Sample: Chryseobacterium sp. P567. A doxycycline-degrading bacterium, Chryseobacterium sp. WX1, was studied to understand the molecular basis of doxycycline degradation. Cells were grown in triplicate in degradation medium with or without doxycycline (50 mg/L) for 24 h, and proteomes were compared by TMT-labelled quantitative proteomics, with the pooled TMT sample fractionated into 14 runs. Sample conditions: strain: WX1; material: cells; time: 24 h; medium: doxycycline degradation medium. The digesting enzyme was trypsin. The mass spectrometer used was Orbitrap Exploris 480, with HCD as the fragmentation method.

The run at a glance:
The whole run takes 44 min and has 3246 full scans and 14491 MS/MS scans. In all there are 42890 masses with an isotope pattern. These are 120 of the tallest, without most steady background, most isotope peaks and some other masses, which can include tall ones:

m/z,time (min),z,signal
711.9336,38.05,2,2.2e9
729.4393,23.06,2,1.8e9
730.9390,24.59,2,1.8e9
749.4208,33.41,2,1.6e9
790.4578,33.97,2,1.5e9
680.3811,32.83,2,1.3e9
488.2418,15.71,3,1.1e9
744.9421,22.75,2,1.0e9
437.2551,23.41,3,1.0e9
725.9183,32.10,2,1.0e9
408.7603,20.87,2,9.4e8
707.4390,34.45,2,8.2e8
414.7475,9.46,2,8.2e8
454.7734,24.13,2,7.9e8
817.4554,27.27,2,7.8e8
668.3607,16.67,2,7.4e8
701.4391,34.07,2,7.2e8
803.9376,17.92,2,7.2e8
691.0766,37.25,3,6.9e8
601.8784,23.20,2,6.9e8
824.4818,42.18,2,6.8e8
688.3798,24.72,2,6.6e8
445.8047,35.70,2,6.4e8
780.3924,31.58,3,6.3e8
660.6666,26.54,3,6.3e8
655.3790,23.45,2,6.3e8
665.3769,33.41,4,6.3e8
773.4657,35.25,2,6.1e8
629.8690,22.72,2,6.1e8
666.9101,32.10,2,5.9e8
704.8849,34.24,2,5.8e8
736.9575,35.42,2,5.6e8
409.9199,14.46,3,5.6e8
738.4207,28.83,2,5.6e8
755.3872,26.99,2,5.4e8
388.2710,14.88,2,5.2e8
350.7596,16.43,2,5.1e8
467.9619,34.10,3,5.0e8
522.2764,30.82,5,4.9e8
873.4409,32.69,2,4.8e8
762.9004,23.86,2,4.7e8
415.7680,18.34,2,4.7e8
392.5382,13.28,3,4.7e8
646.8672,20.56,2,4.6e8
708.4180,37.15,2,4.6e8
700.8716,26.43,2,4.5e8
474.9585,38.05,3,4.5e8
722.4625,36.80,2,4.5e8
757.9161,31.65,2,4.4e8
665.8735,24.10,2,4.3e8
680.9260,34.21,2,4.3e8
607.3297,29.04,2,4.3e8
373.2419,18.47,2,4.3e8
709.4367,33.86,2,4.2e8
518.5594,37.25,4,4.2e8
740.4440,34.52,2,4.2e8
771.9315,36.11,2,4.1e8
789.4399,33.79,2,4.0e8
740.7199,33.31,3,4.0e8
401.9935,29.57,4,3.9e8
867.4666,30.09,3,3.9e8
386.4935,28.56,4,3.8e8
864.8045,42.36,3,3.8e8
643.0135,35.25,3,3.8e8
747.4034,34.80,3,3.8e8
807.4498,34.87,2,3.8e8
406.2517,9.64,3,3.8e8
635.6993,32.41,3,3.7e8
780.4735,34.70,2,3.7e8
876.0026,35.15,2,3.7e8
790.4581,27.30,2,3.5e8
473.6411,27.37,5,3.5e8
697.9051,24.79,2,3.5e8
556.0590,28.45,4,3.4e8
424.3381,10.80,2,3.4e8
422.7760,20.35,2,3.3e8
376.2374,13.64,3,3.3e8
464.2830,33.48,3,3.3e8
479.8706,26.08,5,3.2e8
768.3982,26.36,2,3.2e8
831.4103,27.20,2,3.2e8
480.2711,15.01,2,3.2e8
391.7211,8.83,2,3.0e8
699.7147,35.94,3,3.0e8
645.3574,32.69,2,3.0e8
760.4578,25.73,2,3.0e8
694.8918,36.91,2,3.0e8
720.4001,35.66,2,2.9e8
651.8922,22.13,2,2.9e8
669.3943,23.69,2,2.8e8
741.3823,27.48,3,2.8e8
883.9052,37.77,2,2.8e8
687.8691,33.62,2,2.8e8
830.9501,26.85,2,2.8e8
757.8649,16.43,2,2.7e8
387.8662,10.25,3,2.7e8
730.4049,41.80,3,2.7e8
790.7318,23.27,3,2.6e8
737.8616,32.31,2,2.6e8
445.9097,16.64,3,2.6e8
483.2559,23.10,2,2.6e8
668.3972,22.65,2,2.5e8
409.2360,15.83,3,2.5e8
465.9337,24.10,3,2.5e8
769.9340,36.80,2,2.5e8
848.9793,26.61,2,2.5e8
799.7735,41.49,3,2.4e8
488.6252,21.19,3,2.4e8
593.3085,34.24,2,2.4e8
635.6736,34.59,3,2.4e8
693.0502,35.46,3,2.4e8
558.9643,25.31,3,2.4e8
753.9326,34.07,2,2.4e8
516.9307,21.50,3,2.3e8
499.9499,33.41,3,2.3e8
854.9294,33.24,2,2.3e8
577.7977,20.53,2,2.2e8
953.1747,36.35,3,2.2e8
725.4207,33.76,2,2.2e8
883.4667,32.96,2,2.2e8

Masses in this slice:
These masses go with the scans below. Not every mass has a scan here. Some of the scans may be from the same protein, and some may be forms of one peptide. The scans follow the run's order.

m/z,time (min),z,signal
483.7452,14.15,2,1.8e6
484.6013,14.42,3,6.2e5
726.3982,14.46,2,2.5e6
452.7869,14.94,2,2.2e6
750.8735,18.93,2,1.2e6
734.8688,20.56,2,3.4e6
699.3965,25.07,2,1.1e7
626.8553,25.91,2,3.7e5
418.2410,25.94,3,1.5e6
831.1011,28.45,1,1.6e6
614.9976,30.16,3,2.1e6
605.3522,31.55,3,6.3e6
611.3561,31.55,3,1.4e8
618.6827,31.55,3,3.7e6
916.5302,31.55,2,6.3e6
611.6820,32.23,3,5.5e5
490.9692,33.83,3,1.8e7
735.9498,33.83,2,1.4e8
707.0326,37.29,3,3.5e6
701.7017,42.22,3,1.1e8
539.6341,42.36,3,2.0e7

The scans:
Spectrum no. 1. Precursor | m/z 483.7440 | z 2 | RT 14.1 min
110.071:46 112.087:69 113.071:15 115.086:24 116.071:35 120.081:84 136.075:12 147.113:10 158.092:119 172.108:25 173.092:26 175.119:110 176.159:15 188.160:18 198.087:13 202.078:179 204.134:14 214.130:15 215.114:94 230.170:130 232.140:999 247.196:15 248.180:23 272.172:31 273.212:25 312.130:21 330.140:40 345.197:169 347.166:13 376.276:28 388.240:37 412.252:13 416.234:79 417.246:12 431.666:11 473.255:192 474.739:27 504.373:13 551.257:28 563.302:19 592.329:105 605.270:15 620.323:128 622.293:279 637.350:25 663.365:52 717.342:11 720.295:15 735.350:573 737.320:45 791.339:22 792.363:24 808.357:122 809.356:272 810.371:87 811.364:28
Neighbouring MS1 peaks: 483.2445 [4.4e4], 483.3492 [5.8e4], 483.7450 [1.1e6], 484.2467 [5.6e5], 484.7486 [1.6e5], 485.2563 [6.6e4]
Leading candidate: [TMT6plex]-DAGFDGR (0.60); or [TMT6plex]-ADGFDGR (0.10)
Interpreted peaks, taking the likeliest candidate: immonium R-NH3 (112.087) | immonium F (120.081) | y1-NH3 (158.092) | y1 (175.119) | y2-H2O (214.130) | y2-NH3 (215.114) | cleaved tag (230.170) | y2 (232.140) | y3-NH3 (330.140) | b1 (345.197) | y3 (347.166) | a2 (388.240) | b2 (416.234) | b3 (473.255) | p-H2O²⁺ (474.739) | y5 (551.257) | a4 (592.329) | y6-NH3 (605.270) | b4 (620.323) | y6 (622.293) | b5-H2O (717.342) | b5 (735.350)

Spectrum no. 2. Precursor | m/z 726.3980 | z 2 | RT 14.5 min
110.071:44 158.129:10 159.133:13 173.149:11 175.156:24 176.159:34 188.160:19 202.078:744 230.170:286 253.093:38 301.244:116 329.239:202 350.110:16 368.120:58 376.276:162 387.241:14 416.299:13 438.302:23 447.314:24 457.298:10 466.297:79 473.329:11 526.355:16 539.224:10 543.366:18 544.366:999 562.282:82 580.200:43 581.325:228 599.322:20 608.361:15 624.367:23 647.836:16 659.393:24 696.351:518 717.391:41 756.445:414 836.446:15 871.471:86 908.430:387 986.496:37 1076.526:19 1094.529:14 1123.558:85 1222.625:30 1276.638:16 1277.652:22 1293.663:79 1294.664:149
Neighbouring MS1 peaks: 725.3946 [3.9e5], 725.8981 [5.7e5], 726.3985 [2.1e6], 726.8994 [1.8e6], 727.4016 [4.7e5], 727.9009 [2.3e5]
Leading candidate: [TMT6plex]-VHDDPDPAK[TMT6plex] (0.99)
Interpreted peaks: immonium H (110.071) | cleaved tag (230.170) | internal-HD (253.093) | a1 (301.244) | b1 (329.239) | internal-HDD (368.120) | y1 (376.276) | a2 (438.302) | y2 (447.314) | b2 (466.297) | y3-H2O (526.355) | y3 (544.366) | y8²⁺ (562.282) | b3 (581.325) | y4 (659.393) | b4 (696.351) | p-H2O²⁺ (717.391) | y5 (756.445) | y6 (871.471) | b6 (908.430) | y7 (986.496) | b8 (1076.526) | y8 (1123.558)

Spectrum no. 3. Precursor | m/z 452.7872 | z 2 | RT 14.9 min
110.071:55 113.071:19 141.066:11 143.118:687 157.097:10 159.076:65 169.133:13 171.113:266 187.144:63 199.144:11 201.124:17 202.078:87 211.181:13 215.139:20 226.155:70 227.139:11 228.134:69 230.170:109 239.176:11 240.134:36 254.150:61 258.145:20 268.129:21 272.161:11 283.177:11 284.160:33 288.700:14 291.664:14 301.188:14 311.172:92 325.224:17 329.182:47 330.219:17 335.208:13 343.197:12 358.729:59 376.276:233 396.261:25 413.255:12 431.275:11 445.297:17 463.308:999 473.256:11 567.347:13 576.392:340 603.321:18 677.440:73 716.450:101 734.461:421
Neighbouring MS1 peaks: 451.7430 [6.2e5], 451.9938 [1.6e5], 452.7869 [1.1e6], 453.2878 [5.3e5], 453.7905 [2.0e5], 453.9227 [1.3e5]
Leading candidate: AVGTISK[TMT6plex] (0.98)
Interpreted peaks: internal-GT-H2O (141.066) | a2 (143.118) | internal-VG (157.097) | internal-GT (159.076) | b2 (171.113) | internal-TI-CO (187.144) | internal-IS (201.124) | internal-TI (215.139) | b3 (228.134) | cleaved tag (230.170) | internal-VGT-H2O (240.134) | internal-GTI-H2O (254.150) | internal-VGT (258.145) | internal-GTI (272.161) | a4 (301.188) | b4-H2O (311.172) | b4 (329.182) | y4-H2O²⁺ (330.219) | y5-H2O²⁺ (358.729) | y1 (376.276) | y2-H2O (445.297) | y2 (463.308) | y3 (576.392) | y4 (677.440) | y5-H2O (716.450) | y5 (734.461)

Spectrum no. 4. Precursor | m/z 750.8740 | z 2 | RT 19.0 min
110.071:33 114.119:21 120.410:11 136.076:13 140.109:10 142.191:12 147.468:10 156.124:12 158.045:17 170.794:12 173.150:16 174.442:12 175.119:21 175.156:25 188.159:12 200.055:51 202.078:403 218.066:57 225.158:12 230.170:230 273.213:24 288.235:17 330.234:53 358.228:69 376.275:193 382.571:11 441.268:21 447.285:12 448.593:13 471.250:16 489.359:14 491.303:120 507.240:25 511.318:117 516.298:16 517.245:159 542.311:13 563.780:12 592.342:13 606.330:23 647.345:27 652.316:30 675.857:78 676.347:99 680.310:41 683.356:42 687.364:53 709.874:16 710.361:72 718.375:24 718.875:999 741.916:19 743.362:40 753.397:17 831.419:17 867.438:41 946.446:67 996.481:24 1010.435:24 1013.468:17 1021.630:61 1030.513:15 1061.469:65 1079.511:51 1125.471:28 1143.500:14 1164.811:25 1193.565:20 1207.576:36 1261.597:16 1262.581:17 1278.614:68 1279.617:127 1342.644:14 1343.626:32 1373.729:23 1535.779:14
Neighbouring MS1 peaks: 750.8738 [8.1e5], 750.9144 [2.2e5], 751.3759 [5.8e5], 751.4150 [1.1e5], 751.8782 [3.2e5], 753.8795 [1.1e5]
Leading candidate: [TMT6plex]-QM[Oxidation]ENFDDK[TMT6plex] (0.90)
Interpreted peaks: cleaved tag (230.170) | a1 (330.234) | b1 (358.228) | y1 (376.275) | b2-CH4SO (441.268) | y2 (491.303) | y3 (606.330) | p-CH4SO²⁺ (718.875) | y4 (753.397) | b5-CH4SO (831.419) | y5 (867.438) | b6-CH4SO (946.446) | y6 (996.481) | b6 (1010.435) | b7-CH4SO (1061.469) | b7 (1125.471)

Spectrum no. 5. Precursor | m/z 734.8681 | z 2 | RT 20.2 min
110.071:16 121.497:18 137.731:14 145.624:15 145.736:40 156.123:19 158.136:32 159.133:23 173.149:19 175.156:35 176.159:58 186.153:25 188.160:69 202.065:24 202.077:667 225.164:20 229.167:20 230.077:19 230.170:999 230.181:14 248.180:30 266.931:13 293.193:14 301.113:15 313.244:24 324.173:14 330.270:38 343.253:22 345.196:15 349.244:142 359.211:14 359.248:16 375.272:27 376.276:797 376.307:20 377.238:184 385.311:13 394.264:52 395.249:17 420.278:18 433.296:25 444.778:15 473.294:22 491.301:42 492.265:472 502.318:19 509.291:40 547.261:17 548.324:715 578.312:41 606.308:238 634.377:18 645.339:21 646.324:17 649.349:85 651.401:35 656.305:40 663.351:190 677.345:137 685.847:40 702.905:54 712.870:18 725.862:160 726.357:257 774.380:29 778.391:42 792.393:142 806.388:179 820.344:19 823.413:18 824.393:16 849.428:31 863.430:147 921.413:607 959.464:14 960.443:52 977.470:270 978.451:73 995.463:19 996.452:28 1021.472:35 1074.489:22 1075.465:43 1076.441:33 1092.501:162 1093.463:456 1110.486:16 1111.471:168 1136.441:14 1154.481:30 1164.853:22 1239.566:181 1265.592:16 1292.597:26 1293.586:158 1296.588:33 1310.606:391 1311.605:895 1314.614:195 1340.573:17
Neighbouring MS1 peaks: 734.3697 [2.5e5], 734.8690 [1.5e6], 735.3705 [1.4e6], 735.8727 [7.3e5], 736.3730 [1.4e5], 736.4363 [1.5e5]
Leading candidate: [TMT6plex]-FN[Deamidated]NAEDGDK[TMT6plex] (0.99)
Interpreted peaks: internal-N[Deamidated]N (230.077) | cleaved tag (230.170) | internal-N[Deamidated]NA (301.113) | a1 (349.244) | y1-NH3 (359.248) | y1 (376.276) | b1 (377.238) | y2-H2O (473.294) | y2 (491.301) | b2 (492.265) | y3 (548.324) | a3 (578.312) | b3 (606.308) | y4-H2O (645.339) | y4-NH3 (646.324) | a4 (649.349) | y4 (663.351) | b4 (677.345) | p-H2O²⁺ (725.862) | p-NH3²⁺ (726.357) | y5-H2O (774.380) | a5 (778.391) | y5 (792.393) | b5 (806.388) | y6 (863.430) | b6 (921.413) | y7-H2O (959.464) | y7 (977.470) | y8-H2O (1074.489) | b8-NH3 (1076.441) | y8 (1092.501) | b8 (1093.463)

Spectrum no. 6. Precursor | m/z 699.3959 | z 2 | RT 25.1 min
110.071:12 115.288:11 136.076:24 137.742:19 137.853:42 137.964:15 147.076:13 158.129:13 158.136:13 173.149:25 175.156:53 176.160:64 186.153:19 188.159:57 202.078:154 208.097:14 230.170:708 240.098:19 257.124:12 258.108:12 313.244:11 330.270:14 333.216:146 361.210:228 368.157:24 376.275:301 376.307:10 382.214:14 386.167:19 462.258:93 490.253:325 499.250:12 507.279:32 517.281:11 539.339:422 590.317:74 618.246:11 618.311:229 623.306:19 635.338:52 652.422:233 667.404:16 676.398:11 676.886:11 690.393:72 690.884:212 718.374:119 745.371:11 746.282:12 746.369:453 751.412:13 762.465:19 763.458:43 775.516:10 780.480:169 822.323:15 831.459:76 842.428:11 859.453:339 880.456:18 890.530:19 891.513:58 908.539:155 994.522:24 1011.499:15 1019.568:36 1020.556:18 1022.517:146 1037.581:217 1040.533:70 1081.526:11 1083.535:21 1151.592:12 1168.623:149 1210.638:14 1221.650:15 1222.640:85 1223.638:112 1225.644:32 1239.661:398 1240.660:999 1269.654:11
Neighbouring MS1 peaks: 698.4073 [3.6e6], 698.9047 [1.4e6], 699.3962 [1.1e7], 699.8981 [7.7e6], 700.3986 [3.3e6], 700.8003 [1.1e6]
Leading candidate: [TMT6plex]-MEQQIYK[TMT6plex] (0.99)
Interpreted peaks: immonium Y (136.076) | cleaved tag (230.170) | internal-EQ-H2O (240.098) | internal-QQ (257.124) | internal-EQ (258.108) | a1 (333.216) | b1 (361.210) | internal-EQQ-H2O (368.157) | y1 (376.275) | internal-EQQ (386.167) | a2 (462.258) | b2 (490.253) | internal-EQQI (499.250) | y2 (539.339) | a3 (590.317) | b3 (618.311) | y3 (652.422) | p-H2O²⁺ (690.393) | p-NH3²⁺ (690.884) | a4 (718.374) | b4 (746.369) | y4-NH3 (763.458) | y4 (780.480) | a5 (831.459) | b5-NH3 (842.428) | b5 (859.453) | y5-NH3 (891.513) | y5 (908.539) | a6 (994.522) | y6-H2O (1019.568) | y6-NH3 (1020.556) | b6 (1022.517) | y6 (1037.581)

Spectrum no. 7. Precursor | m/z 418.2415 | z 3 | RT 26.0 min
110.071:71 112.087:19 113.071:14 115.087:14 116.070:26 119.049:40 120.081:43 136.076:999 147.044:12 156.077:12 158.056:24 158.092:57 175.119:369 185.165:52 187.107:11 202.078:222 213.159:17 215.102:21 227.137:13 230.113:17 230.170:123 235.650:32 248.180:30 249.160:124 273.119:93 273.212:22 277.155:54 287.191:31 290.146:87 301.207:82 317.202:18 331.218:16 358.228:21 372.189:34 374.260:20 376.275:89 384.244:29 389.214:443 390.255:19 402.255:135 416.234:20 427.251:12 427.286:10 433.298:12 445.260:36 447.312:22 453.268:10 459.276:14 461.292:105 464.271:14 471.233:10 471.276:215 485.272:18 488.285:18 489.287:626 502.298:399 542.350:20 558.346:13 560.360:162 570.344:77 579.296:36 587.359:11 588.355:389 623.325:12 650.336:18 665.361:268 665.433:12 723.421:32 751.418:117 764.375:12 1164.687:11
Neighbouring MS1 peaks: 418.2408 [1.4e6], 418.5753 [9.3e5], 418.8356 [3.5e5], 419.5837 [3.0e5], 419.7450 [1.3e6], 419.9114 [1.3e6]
Leading candidate: [TMT6plex]-ATSVYLVDR (0.99)
Interpreted peaks: immonium R-NH3 (112.087) | immonium Y (136.076) | y1-NH3 (158.092) | y1 (175.119) | internal-LV-CO (185.165) | internal-SV (187.107) | internal-LV (213.159) | internal-VD (215.102) | cleaved tag (230.170) | internal-YL-CO (249.160) | y2-NH3 (273.119) | a1 (273.212) | internal-YL (277.155) | y2 (290.146) | b1 (301.207) | y3-NH3 (372.189) | a2 (374.260) | b2-H2O (384.244) | y3 (389.214) | b2 (402.255) | a3 (461.292) | b3-H2O (471.276) | y4-NH3 (485.272) | b3 (489.287) | y4 (502.298) | a4 (560.360) | b4-H2O (570.344) | b4 (588.355) | y5 (665.361) | a5 (723.421) | b5 (751.418)

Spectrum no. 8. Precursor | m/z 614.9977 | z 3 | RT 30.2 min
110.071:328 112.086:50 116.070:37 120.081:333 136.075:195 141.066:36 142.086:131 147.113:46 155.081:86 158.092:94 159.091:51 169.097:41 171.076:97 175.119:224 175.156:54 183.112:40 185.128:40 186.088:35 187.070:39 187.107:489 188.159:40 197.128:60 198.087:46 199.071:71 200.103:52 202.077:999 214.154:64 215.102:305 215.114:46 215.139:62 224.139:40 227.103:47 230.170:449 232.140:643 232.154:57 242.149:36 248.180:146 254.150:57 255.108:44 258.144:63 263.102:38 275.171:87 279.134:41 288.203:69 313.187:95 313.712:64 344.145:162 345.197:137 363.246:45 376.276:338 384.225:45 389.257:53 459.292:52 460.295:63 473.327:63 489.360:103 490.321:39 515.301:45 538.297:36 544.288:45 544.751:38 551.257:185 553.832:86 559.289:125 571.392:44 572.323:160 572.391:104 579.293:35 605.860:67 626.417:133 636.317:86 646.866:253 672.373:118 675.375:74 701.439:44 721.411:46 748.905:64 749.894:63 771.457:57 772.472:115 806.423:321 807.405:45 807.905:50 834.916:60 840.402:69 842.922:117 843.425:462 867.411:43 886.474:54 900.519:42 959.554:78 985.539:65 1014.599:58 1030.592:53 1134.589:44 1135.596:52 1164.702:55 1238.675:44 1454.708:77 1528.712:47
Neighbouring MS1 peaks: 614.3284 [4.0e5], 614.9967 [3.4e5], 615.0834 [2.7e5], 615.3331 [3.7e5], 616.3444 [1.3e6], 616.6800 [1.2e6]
Leading candidate: [TMT6plex]-DFSGIK[TMT6plex]ADGFDGR (0.90)
Interpreted peaks: immonium R-NH3 (112.086) | immonium F (120.081) | y1-NH3 (158.092) | y1 (175.119) | y2-NH3 (215.114) | cleaved tag (230.170) | y2 (232.140) | internal-SGI (258.144) | b1 (345.197) | y5 (551.257) | b6²⁺ (553.832) | b3 (579.293) | b4 (636.317) | b8²⁺ (646.866) | b9²⁺ (675.375) | b10²⁺ (748.905) | y12²⁺ (749.894) | b11²⁺ (806.423)

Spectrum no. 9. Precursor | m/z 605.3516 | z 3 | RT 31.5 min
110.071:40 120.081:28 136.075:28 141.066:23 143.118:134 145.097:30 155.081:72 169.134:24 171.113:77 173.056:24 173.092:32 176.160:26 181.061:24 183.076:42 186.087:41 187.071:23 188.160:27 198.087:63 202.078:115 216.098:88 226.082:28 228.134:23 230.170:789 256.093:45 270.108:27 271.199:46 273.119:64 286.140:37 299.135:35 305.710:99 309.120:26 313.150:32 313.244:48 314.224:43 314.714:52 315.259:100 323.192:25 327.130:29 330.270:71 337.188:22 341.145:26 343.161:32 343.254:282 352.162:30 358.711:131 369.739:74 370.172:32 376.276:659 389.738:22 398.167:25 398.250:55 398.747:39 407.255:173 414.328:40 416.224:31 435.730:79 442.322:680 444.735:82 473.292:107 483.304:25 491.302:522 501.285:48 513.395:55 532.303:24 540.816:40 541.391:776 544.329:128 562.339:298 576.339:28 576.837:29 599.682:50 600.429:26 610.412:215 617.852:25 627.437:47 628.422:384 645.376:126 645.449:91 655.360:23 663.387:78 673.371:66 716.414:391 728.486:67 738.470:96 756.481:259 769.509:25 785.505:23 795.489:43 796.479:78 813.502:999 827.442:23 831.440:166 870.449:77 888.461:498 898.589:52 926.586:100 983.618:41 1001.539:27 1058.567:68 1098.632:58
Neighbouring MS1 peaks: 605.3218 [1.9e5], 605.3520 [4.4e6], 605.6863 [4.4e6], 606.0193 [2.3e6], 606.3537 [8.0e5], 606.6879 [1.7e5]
Leading candidate: [TMT6plex]-IVVSQGLGDAT[Dehydrated]ADK[TMT6plex] (0.85)
Interpreted peaks: internal-GL-CO (143.118) | internal-AT[Dehydrated] (155.081) | internal-GL (171.113) | internal-GD (173.056) | internal-QG (186.087) | internal-DA (187.071) | internal-SQ-H2O (198.087) | internal-SQ (216.098) | internal-GLG (228.134) | cleaved tag (230.170) | internal-DAT[Dehydrated] (270.108) | internal-SQG (273.119) | internal-LGD (286.140) | a1 (315.259) | y4²⁺ (323.192) | internal-GDAT[Dehydrated] (327.130) | internal-DAT[Dehydrated]A (341.145) | internal-GLGD (343.161) | b1 (343.254) | y5²⁺ (358.711) | y1 (376.276) | a2 (414.328) | y6²⁺ (416.224) | y7-H2O²⁺ (435.730) | b2 (442.322) | y7²⁺ (444.735) | y2-H2O (473.292) | y2 (491.302) | a3 (513.395) | b3 (541.391) | y3-H2O (544.329) | y3 (562.339) | p-NH3³⁺ (599.682) | a4 (600.429) | b4-H2O (610.412) | b4 (628.422) | y4 (645.376) | y5 (716.414) | a5 (728.486) | b5-H2O (738.470) | b5 (756.481) | a6 (785.505) | b6-H2O (795.489) | b6-NH3 (796.479) | b6 (813.502) | y6 (831.440) | y7-H2O (870.449) | y7 (888.461) | a7 (898.589) | b7 (926.586) | y8 (1001.539) | y9 (1058.567) | b9 (1098.632)

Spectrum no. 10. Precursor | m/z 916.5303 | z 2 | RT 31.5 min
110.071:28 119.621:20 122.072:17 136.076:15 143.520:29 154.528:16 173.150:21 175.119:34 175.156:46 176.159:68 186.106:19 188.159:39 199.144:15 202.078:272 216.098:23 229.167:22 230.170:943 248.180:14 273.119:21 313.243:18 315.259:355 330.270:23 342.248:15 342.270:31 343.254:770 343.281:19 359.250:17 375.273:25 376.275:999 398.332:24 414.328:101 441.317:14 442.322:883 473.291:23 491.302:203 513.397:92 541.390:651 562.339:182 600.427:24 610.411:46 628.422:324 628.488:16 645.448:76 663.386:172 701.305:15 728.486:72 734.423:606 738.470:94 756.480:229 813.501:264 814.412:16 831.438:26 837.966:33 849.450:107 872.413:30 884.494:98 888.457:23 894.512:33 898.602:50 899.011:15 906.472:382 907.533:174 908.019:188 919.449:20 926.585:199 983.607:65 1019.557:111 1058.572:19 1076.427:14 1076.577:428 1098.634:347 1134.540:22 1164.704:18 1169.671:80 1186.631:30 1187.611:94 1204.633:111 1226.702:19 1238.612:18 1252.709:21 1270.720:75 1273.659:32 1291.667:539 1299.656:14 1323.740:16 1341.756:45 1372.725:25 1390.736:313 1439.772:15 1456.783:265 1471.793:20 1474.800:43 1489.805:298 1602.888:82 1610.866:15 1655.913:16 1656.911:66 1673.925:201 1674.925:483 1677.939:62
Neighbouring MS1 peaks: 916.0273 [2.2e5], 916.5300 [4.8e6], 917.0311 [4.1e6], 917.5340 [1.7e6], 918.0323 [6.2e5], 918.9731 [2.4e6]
Compared with scan 9, the neutral mass is about 18.01 Da heavier. Shared peaks include scan 9's b4, b5, b6, b7, b9, y1, y2 and y3. Moved by the same mass: that scan's y4 to 663.386, y5 to 734.423, y6 to 849.450, y7 to 906.472, y8 to 1019.557.
Leading candidate: [TMT6plex]-IVVSQGLGDATADK[TMT6plex] (0.99)
Interpreted peaks: internal-VV (199.144) | internal-SQ (216.098) | cleaved tag (230.170) | internal-SQG (273.119) | a1 (315.259) | b1 (343.254) | y1-NH3 (359.250) | y1 (376.275) | a2 (414.328) | b2 (442.322) | y2-H2O (473.291) | y2 (491.302) | a3 (513.397) | b3 (541.390) | y3 (562.339) | a4 (600.427) | b4-H2O (610.411) | b4 (628.422) | y4 (663.386) | a5 (728.486) | y5 (734.423) | b5-H2O (738.470) | b5 (756.480) | b6 (813.501) | y6-H2O (831.438) | y6 (849.450) | y7-H2O (888.457) | y7 (906.472) | p-NH3²⁺ (908.019) | b7 (926.585) | b8 (983.607) | y8 (1019.557) | y9-H2O (1058.572) | y9 (1076.577) | b9 (1098.634) | b10 (1169.671) | y10-H2O (1186.631) | y10-NH3 (1187.611) | y10 (1204.633) | b11-H2O (1252.709) | b11 (1270.720) | y11-H2O (1273.659) | y11 (1291.667) | b12-H2O (1323.740) | b12 (1341.756) | y12-H2O (1372.725) | y12 (1390.736) | b13 (1456.783) | y13-H2O (1471.793) | y13 (1489.805)

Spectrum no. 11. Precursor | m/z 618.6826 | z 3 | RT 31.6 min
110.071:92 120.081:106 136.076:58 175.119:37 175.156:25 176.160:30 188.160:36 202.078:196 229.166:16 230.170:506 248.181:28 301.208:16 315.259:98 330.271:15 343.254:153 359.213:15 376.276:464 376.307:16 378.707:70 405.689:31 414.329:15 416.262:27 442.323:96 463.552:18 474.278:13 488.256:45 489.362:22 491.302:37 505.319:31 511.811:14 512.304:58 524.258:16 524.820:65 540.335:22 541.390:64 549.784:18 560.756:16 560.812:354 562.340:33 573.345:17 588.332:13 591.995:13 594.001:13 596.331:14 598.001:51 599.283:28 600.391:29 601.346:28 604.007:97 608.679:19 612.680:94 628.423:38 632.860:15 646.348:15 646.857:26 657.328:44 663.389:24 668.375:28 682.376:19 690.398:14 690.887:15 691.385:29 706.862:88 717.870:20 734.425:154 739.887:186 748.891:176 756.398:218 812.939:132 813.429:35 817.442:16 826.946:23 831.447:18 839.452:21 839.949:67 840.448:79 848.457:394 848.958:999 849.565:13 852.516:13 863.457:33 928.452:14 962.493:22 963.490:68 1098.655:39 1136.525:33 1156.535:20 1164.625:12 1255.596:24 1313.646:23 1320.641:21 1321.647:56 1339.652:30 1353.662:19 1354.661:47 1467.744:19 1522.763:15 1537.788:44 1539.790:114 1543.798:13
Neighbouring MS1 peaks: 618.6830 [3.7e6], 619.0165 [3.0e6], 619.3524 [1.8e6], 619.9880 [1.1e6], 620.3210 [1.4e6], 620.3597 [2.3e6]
Relative to scan 10, the neutral mass is about 21.98 Da heavier. Recurring here: scan 10's b2, b3, b4, y1, y2, y3, y4 and y5. Shifted by that mass: that scan's y7 to 928.452, y11 to 1313.646.
Leading candidate: [TMT6plex]-IVVSQGLGDATADK[TMT6plex] with a sodium ion in place of a proton (+21.982 Da); the site is not settled (0.90)
Interpreted peaks: cleaved tag (230.170) | a1 (315.259) | b1 (343.254) | y1 (376.276) | a2 (414.329) | b2 (442.323) | y2-NH3 (474.278) | y2 (491.302) | b3 (541.390) | y9²⁺ (549.784) | y3 (562.340) | p-H2O³⁺ (612.680) | b4 (628.423) | y11²⁺ (657.328) | y4 (663.389) | y12²⁺ (706.862) | y5 (734.425) | y13²⁺ (756.398) | y7 (928.452) | y11 (1313.646)

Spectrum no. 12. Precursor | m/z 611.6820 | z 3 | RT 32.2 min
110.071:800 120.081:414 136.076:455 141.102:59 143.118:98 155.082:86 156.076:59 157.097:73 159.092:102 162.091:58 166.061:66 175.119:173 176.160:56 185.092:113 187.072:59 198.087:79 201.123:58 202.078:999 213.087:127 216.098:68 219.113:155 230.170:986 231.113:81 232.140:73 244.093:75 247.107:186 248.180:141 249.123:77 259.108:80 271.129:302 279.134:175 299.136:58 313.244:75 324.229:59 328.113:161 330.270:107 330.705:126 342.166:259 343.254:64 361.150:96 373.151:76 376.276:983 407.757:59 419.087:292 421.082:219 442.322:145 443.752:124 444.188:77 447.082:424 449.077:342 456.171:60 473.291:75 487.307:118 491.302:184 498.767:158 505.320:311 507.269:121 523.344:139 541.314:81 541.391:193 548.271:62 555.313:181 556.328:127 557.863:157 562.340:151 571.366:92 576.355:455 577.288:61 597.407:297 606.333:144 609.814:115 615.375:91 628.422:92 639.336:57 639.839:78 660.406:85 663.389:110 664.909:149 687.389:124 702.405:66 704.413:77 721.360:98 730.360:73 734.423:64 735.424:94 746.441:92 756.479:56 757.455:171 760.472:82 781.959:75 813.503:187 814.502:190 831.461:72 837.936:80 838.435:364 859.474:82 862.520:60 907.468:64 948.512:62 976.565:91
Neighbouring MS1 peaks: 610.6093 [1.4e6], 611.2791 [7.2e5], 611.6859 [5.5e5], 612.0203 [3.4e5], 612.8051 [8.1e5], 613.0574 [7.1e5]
Leading candidate: none found

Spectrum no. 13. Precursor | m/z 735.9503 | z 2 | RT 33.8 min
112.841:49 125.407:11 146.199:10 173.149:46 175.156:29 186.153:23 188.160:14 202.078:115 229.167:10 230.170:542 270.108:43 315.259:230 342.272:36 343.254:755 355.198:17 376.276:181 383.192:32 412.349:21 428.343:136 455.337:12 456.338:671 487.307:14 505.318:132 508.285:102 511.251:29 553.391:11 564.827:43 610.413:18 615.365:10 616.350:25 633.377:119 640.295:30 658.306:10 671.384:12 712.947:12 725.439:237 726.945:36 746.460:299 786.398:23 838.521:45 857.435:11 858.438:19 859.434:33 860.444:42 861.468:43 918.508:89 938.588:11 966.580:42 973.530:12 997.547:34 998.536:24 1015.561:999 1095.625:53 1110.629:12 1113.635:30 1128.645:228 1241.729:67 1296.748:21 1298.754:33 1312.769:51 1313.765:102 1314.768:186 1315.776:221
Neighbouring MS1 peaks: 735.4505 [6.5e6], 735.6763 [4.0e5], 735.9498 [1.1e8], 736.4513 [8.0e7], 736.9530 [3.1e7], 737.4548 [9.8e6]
Leading candidate: [TMT6plex]-LLPGDLQEK[TMT6plex] (0.99)
Interpreted peaks: cleaved tag (230.170) | internal-PGD (270.108) | a1 (315.259) | b1 (343.254) | y1 (376.276) | internal-LPGD (383.192) | a2 (428.343) | b2 (456.338) | y2-H2O (487.307) | y2 (505.318) | y7²⁺ (508.285) | internal-PGDLQ (511.251) | b3 (553.391) | y8²⁺ (564.827) | b4 (610.413) | y3-H2O (615.365) | y3-NH3 (616.350) | y3 (633.377) | internal-PGDLQE (640.295) | b5 (725.439) | p-H2O²⁺ (726.945) | y4 (746.460) | b6 (838.521) | y6 (918.508) | a7 (938.588) | b7 (966.580) | y7-H2O (997.547) | y7-NH3 (998.536) | y7 (1015.561) | b8 (1095.625) | y8-H2O (1110.629) | y8 (1128.645)

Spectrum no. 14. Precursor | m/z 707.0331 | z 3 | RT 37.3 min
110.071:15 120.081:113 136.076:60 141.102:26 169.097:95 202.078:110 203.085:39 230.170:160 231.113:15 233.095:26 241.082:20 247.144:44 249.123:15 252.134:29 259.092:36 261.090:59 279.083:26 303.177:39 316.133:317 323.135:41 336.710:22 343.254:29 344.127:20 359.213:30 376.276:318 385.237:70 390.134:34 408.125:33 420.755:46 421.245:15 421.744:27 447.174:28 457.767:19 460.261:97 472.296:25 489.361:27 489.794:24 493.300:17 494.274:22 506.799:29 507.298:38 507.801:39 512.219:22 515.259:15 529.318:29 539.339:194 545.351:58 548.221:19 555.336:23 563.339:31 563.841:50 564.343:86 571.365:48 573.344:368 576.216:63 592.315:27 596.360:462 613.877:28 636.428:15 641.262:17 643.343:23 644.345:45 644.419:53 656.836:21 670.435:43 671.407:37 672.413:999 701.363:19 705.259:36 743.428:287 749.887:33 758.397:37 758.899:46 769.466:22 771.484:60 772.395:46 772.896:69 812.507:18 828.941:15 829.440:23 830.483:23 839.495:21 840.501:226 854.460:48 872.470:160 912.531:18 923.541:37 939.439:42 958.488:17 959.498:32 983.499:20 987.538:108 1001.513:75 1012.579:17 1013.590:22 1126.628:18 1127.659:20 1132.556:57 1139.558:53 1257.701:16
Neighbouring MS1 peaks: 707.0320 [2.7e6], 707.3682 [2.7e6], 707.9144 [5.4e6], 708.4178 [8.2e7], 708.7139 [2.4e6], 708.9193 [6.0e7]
Leading candidate: [TMT6plex]-ETIVPAM[Oxidation]MEEFGYK[TMT6plex] (0.99)
Interpreted peaks: immonium F (120.081) | immonium Y (136.076) | internal-PA-CO (141.102) | internal-PA (169.097) | cleaved tag (230.170) | internal-ME-CO (233.095) | internal-EE-H2O (241.082) | internal-EE (259.092) | internal-ME (261.090) | internal-M[Oxidation]M (279.083) | internal-PAM[Oxidation] (316.133) | b1 (359.213) | y1 (376.276) | internal-MEE (390.134) | internal-M[Oxidation]ME (408.125) | internal-PAM[Oxidation]M (447.174) | b2 (460.261) | y2 (539.339) | a3 (545.351) | b3-H2O (555.336) | b3 (573.344) | internal-PAM[Oxidation]ME (576.216) | y3 (596.360) | a4 (644.419) | b4 (672.413) | p-NH3³⁺ (701.363) | internal-PAM[Oxidation]MEE (705.259) | y4 (743.428) | b5 (769.466) | a6 (812.507) | b6 (840.501) | y5-H2O (854.460) | y5 (872.470) | b7-CH4SO (923.541) | y6-H2O (983.499) | b7 (987.538) | y6 (1001.513) | y7 (1132.556)

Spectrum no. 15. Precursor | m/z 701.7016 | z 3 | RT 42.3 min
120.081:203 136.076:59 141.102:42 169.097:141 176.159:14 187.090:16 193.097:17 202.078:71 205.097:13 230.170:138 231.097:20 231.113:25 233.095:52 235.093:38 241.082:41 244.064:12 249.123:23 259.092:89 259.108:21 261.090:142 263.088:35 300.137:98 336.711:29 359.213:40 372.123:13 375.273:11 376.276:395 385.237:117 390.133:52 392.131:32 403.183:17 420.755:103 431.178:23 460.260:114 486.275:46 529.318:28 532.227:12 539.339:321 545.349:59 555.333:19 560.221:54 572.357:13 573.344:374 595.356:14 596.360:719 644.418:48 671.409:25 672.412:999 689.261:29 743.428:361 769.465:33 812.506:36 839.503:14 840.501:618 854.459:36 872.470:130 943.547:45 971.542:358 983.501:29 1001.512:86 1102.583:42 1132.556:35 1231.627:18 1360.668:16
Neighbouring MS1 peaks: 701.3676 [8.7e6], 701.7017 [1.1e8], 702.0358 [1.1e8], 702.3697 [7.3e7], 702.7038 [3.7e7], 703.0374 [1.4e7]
Compared with scan 14, this peptide measures about 15.99 Da lighter. The peaks in common include scan 14's b6, y1, y2, y3, y4, y5, y6 and y7. Moved by the same mass: scan 14's b7 to 971.542.
Leading candidate: [TMT6plex]-ETIVPAMMEEFGYK[TMT6plex] (0.99)
Interpreted peaks: immonium F (120.081) | immonium Y (136.076) | internal-PA-CO (141.102) | internal-PA (169.097) | internal-FG (205.097) | cleaved tag (230.170) | internal-EE-CO (231.097) | internal-ME-CO (233.095) | internal-MM-CO (235.093) | internal-EE-H2O (241.082) | internal-EE (259.092) | internal-ME (261.090) | internal-MM (263.088) | internal-PAM (300.137) | b1 (359.213) | internal-MEE-H2O (372.123) | y1 (376.276) | internal-MEE (390.133) | internal-MME (392.131) | internal-PAMM (431.178) | b2 (460.260) | y2 (539.339) | a3 (545.349) | b3-H2O (555.333) | internal-PAMME (560.221) | b3 (573.344) | y3 (596.360) | a4 (644.418) | b4 (672.412) | internal-PAMMEE (689.261) | y4 (743.428) | b5 (769.465) | a6 (812.506) | b6 (840.501) | y5-H2O (854.459) | y5 (872.470) | a7 (943.547) | b7 (971.542) | y6-H2O (983.501) | y6 (1001.512) | b8 (1102.583) | y7 (1132.556) | b9 (1231.627) | b10 (1360.668)

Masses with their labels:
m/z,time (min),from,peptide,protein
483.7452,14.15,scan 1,[TMT6plex]-DAGFDGR (uncertain),-
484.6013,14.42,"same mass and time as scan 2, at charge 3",[TMT6plex]-VHDDPDPAK[TMT6plex],rnr
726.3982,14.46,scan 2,[TMT6plex]-VHDDPDPAK[TMT6plex],rnr
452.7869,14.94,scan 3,AVGTISK[TMT6plex],rplE
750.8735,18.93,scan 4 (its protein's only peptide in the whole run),[TMT6plex]-QM[Oxidation]ENFDDK[TMT6plex],mraZ (rests on one peptide)
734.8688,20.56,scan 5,[TMT6plex]-FN[Deamidated]NAEDGDK[TMT6plex],rnr
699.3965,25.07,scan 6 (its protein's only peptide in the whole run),[TMT6plex]-MEQQIYK[TMT6plex],Oxidoreductase (A0A0N0ZUK2) (rests on one peptide)
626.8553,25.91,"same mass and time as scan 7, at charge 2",[TMT6plex]-ATSVYLVDR,rnr
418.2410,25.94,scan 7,[TMT6plex]-ATSVYLVDR,rnr
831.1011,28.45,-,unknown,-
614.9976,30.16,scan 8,[TMT6plex]-DFSGIK[TMT6plex]ADGFDGR,rplE
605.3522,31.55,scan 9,[TMT6plex]-IVVSQGLGDAT[Dehydrated]ADK[TMT6plex],rplE
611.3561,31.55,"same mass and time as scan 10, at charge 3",[TMT6plex]-IVVSQGLGDATADK[TMT6plex],rplE
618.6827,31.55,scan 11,"[TMT6plex]-IVVSQGLGDATADK[TMT6plex], carrying a sodium ion in place of a proton (+21.982 Da) at an undetermined site",rplE
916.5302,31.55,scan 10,[TMT6plex]-IVVSQGLGDATADK[TMT6plex],rplE
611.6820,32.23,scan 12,unknown,-
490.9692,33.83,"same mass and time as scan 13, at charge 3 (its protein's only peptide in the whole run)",[TMT6plex]-LLPGDLQEK[TMT6plex],SDR family oxidoreductase (A0AAD0YYM3) (rests on one peptide)
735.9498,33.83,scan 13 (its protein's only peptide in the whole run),[TMT6plex]-LLPGDLQEK[TMT6plex],SDR family oxidoreductase (A0AAD0YYM3) (rests on one peptide)
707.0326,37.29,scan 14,[TMT6plex]-ETIVPAM[Oxidation]MEEFGYK[TMT6plex],rplE
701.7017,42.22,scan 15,[TMT6plex]-ETIVPAMMEEFGYK[TMT6plex],rplE
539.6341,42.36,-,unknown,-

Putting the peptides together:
- Scans 2, 5 and 7: 3 peptides of Ribonuclease R (rnr, A0A411DS81, Chryseobacterium indologenes). These scans cover residues 185-193, 322-330 and 487-495 of its 683 residues.
- Scans 3, 8, 9, 10, 11, 14 and 15: 4 peptides of Large ribosomal subunit protein uL5 (rplE, A0A1Z3W7G2, Chryseobacterium indologenes). These scans cover residues 13-26, 37-50, 68-74 and 116-128 of its 183 residues.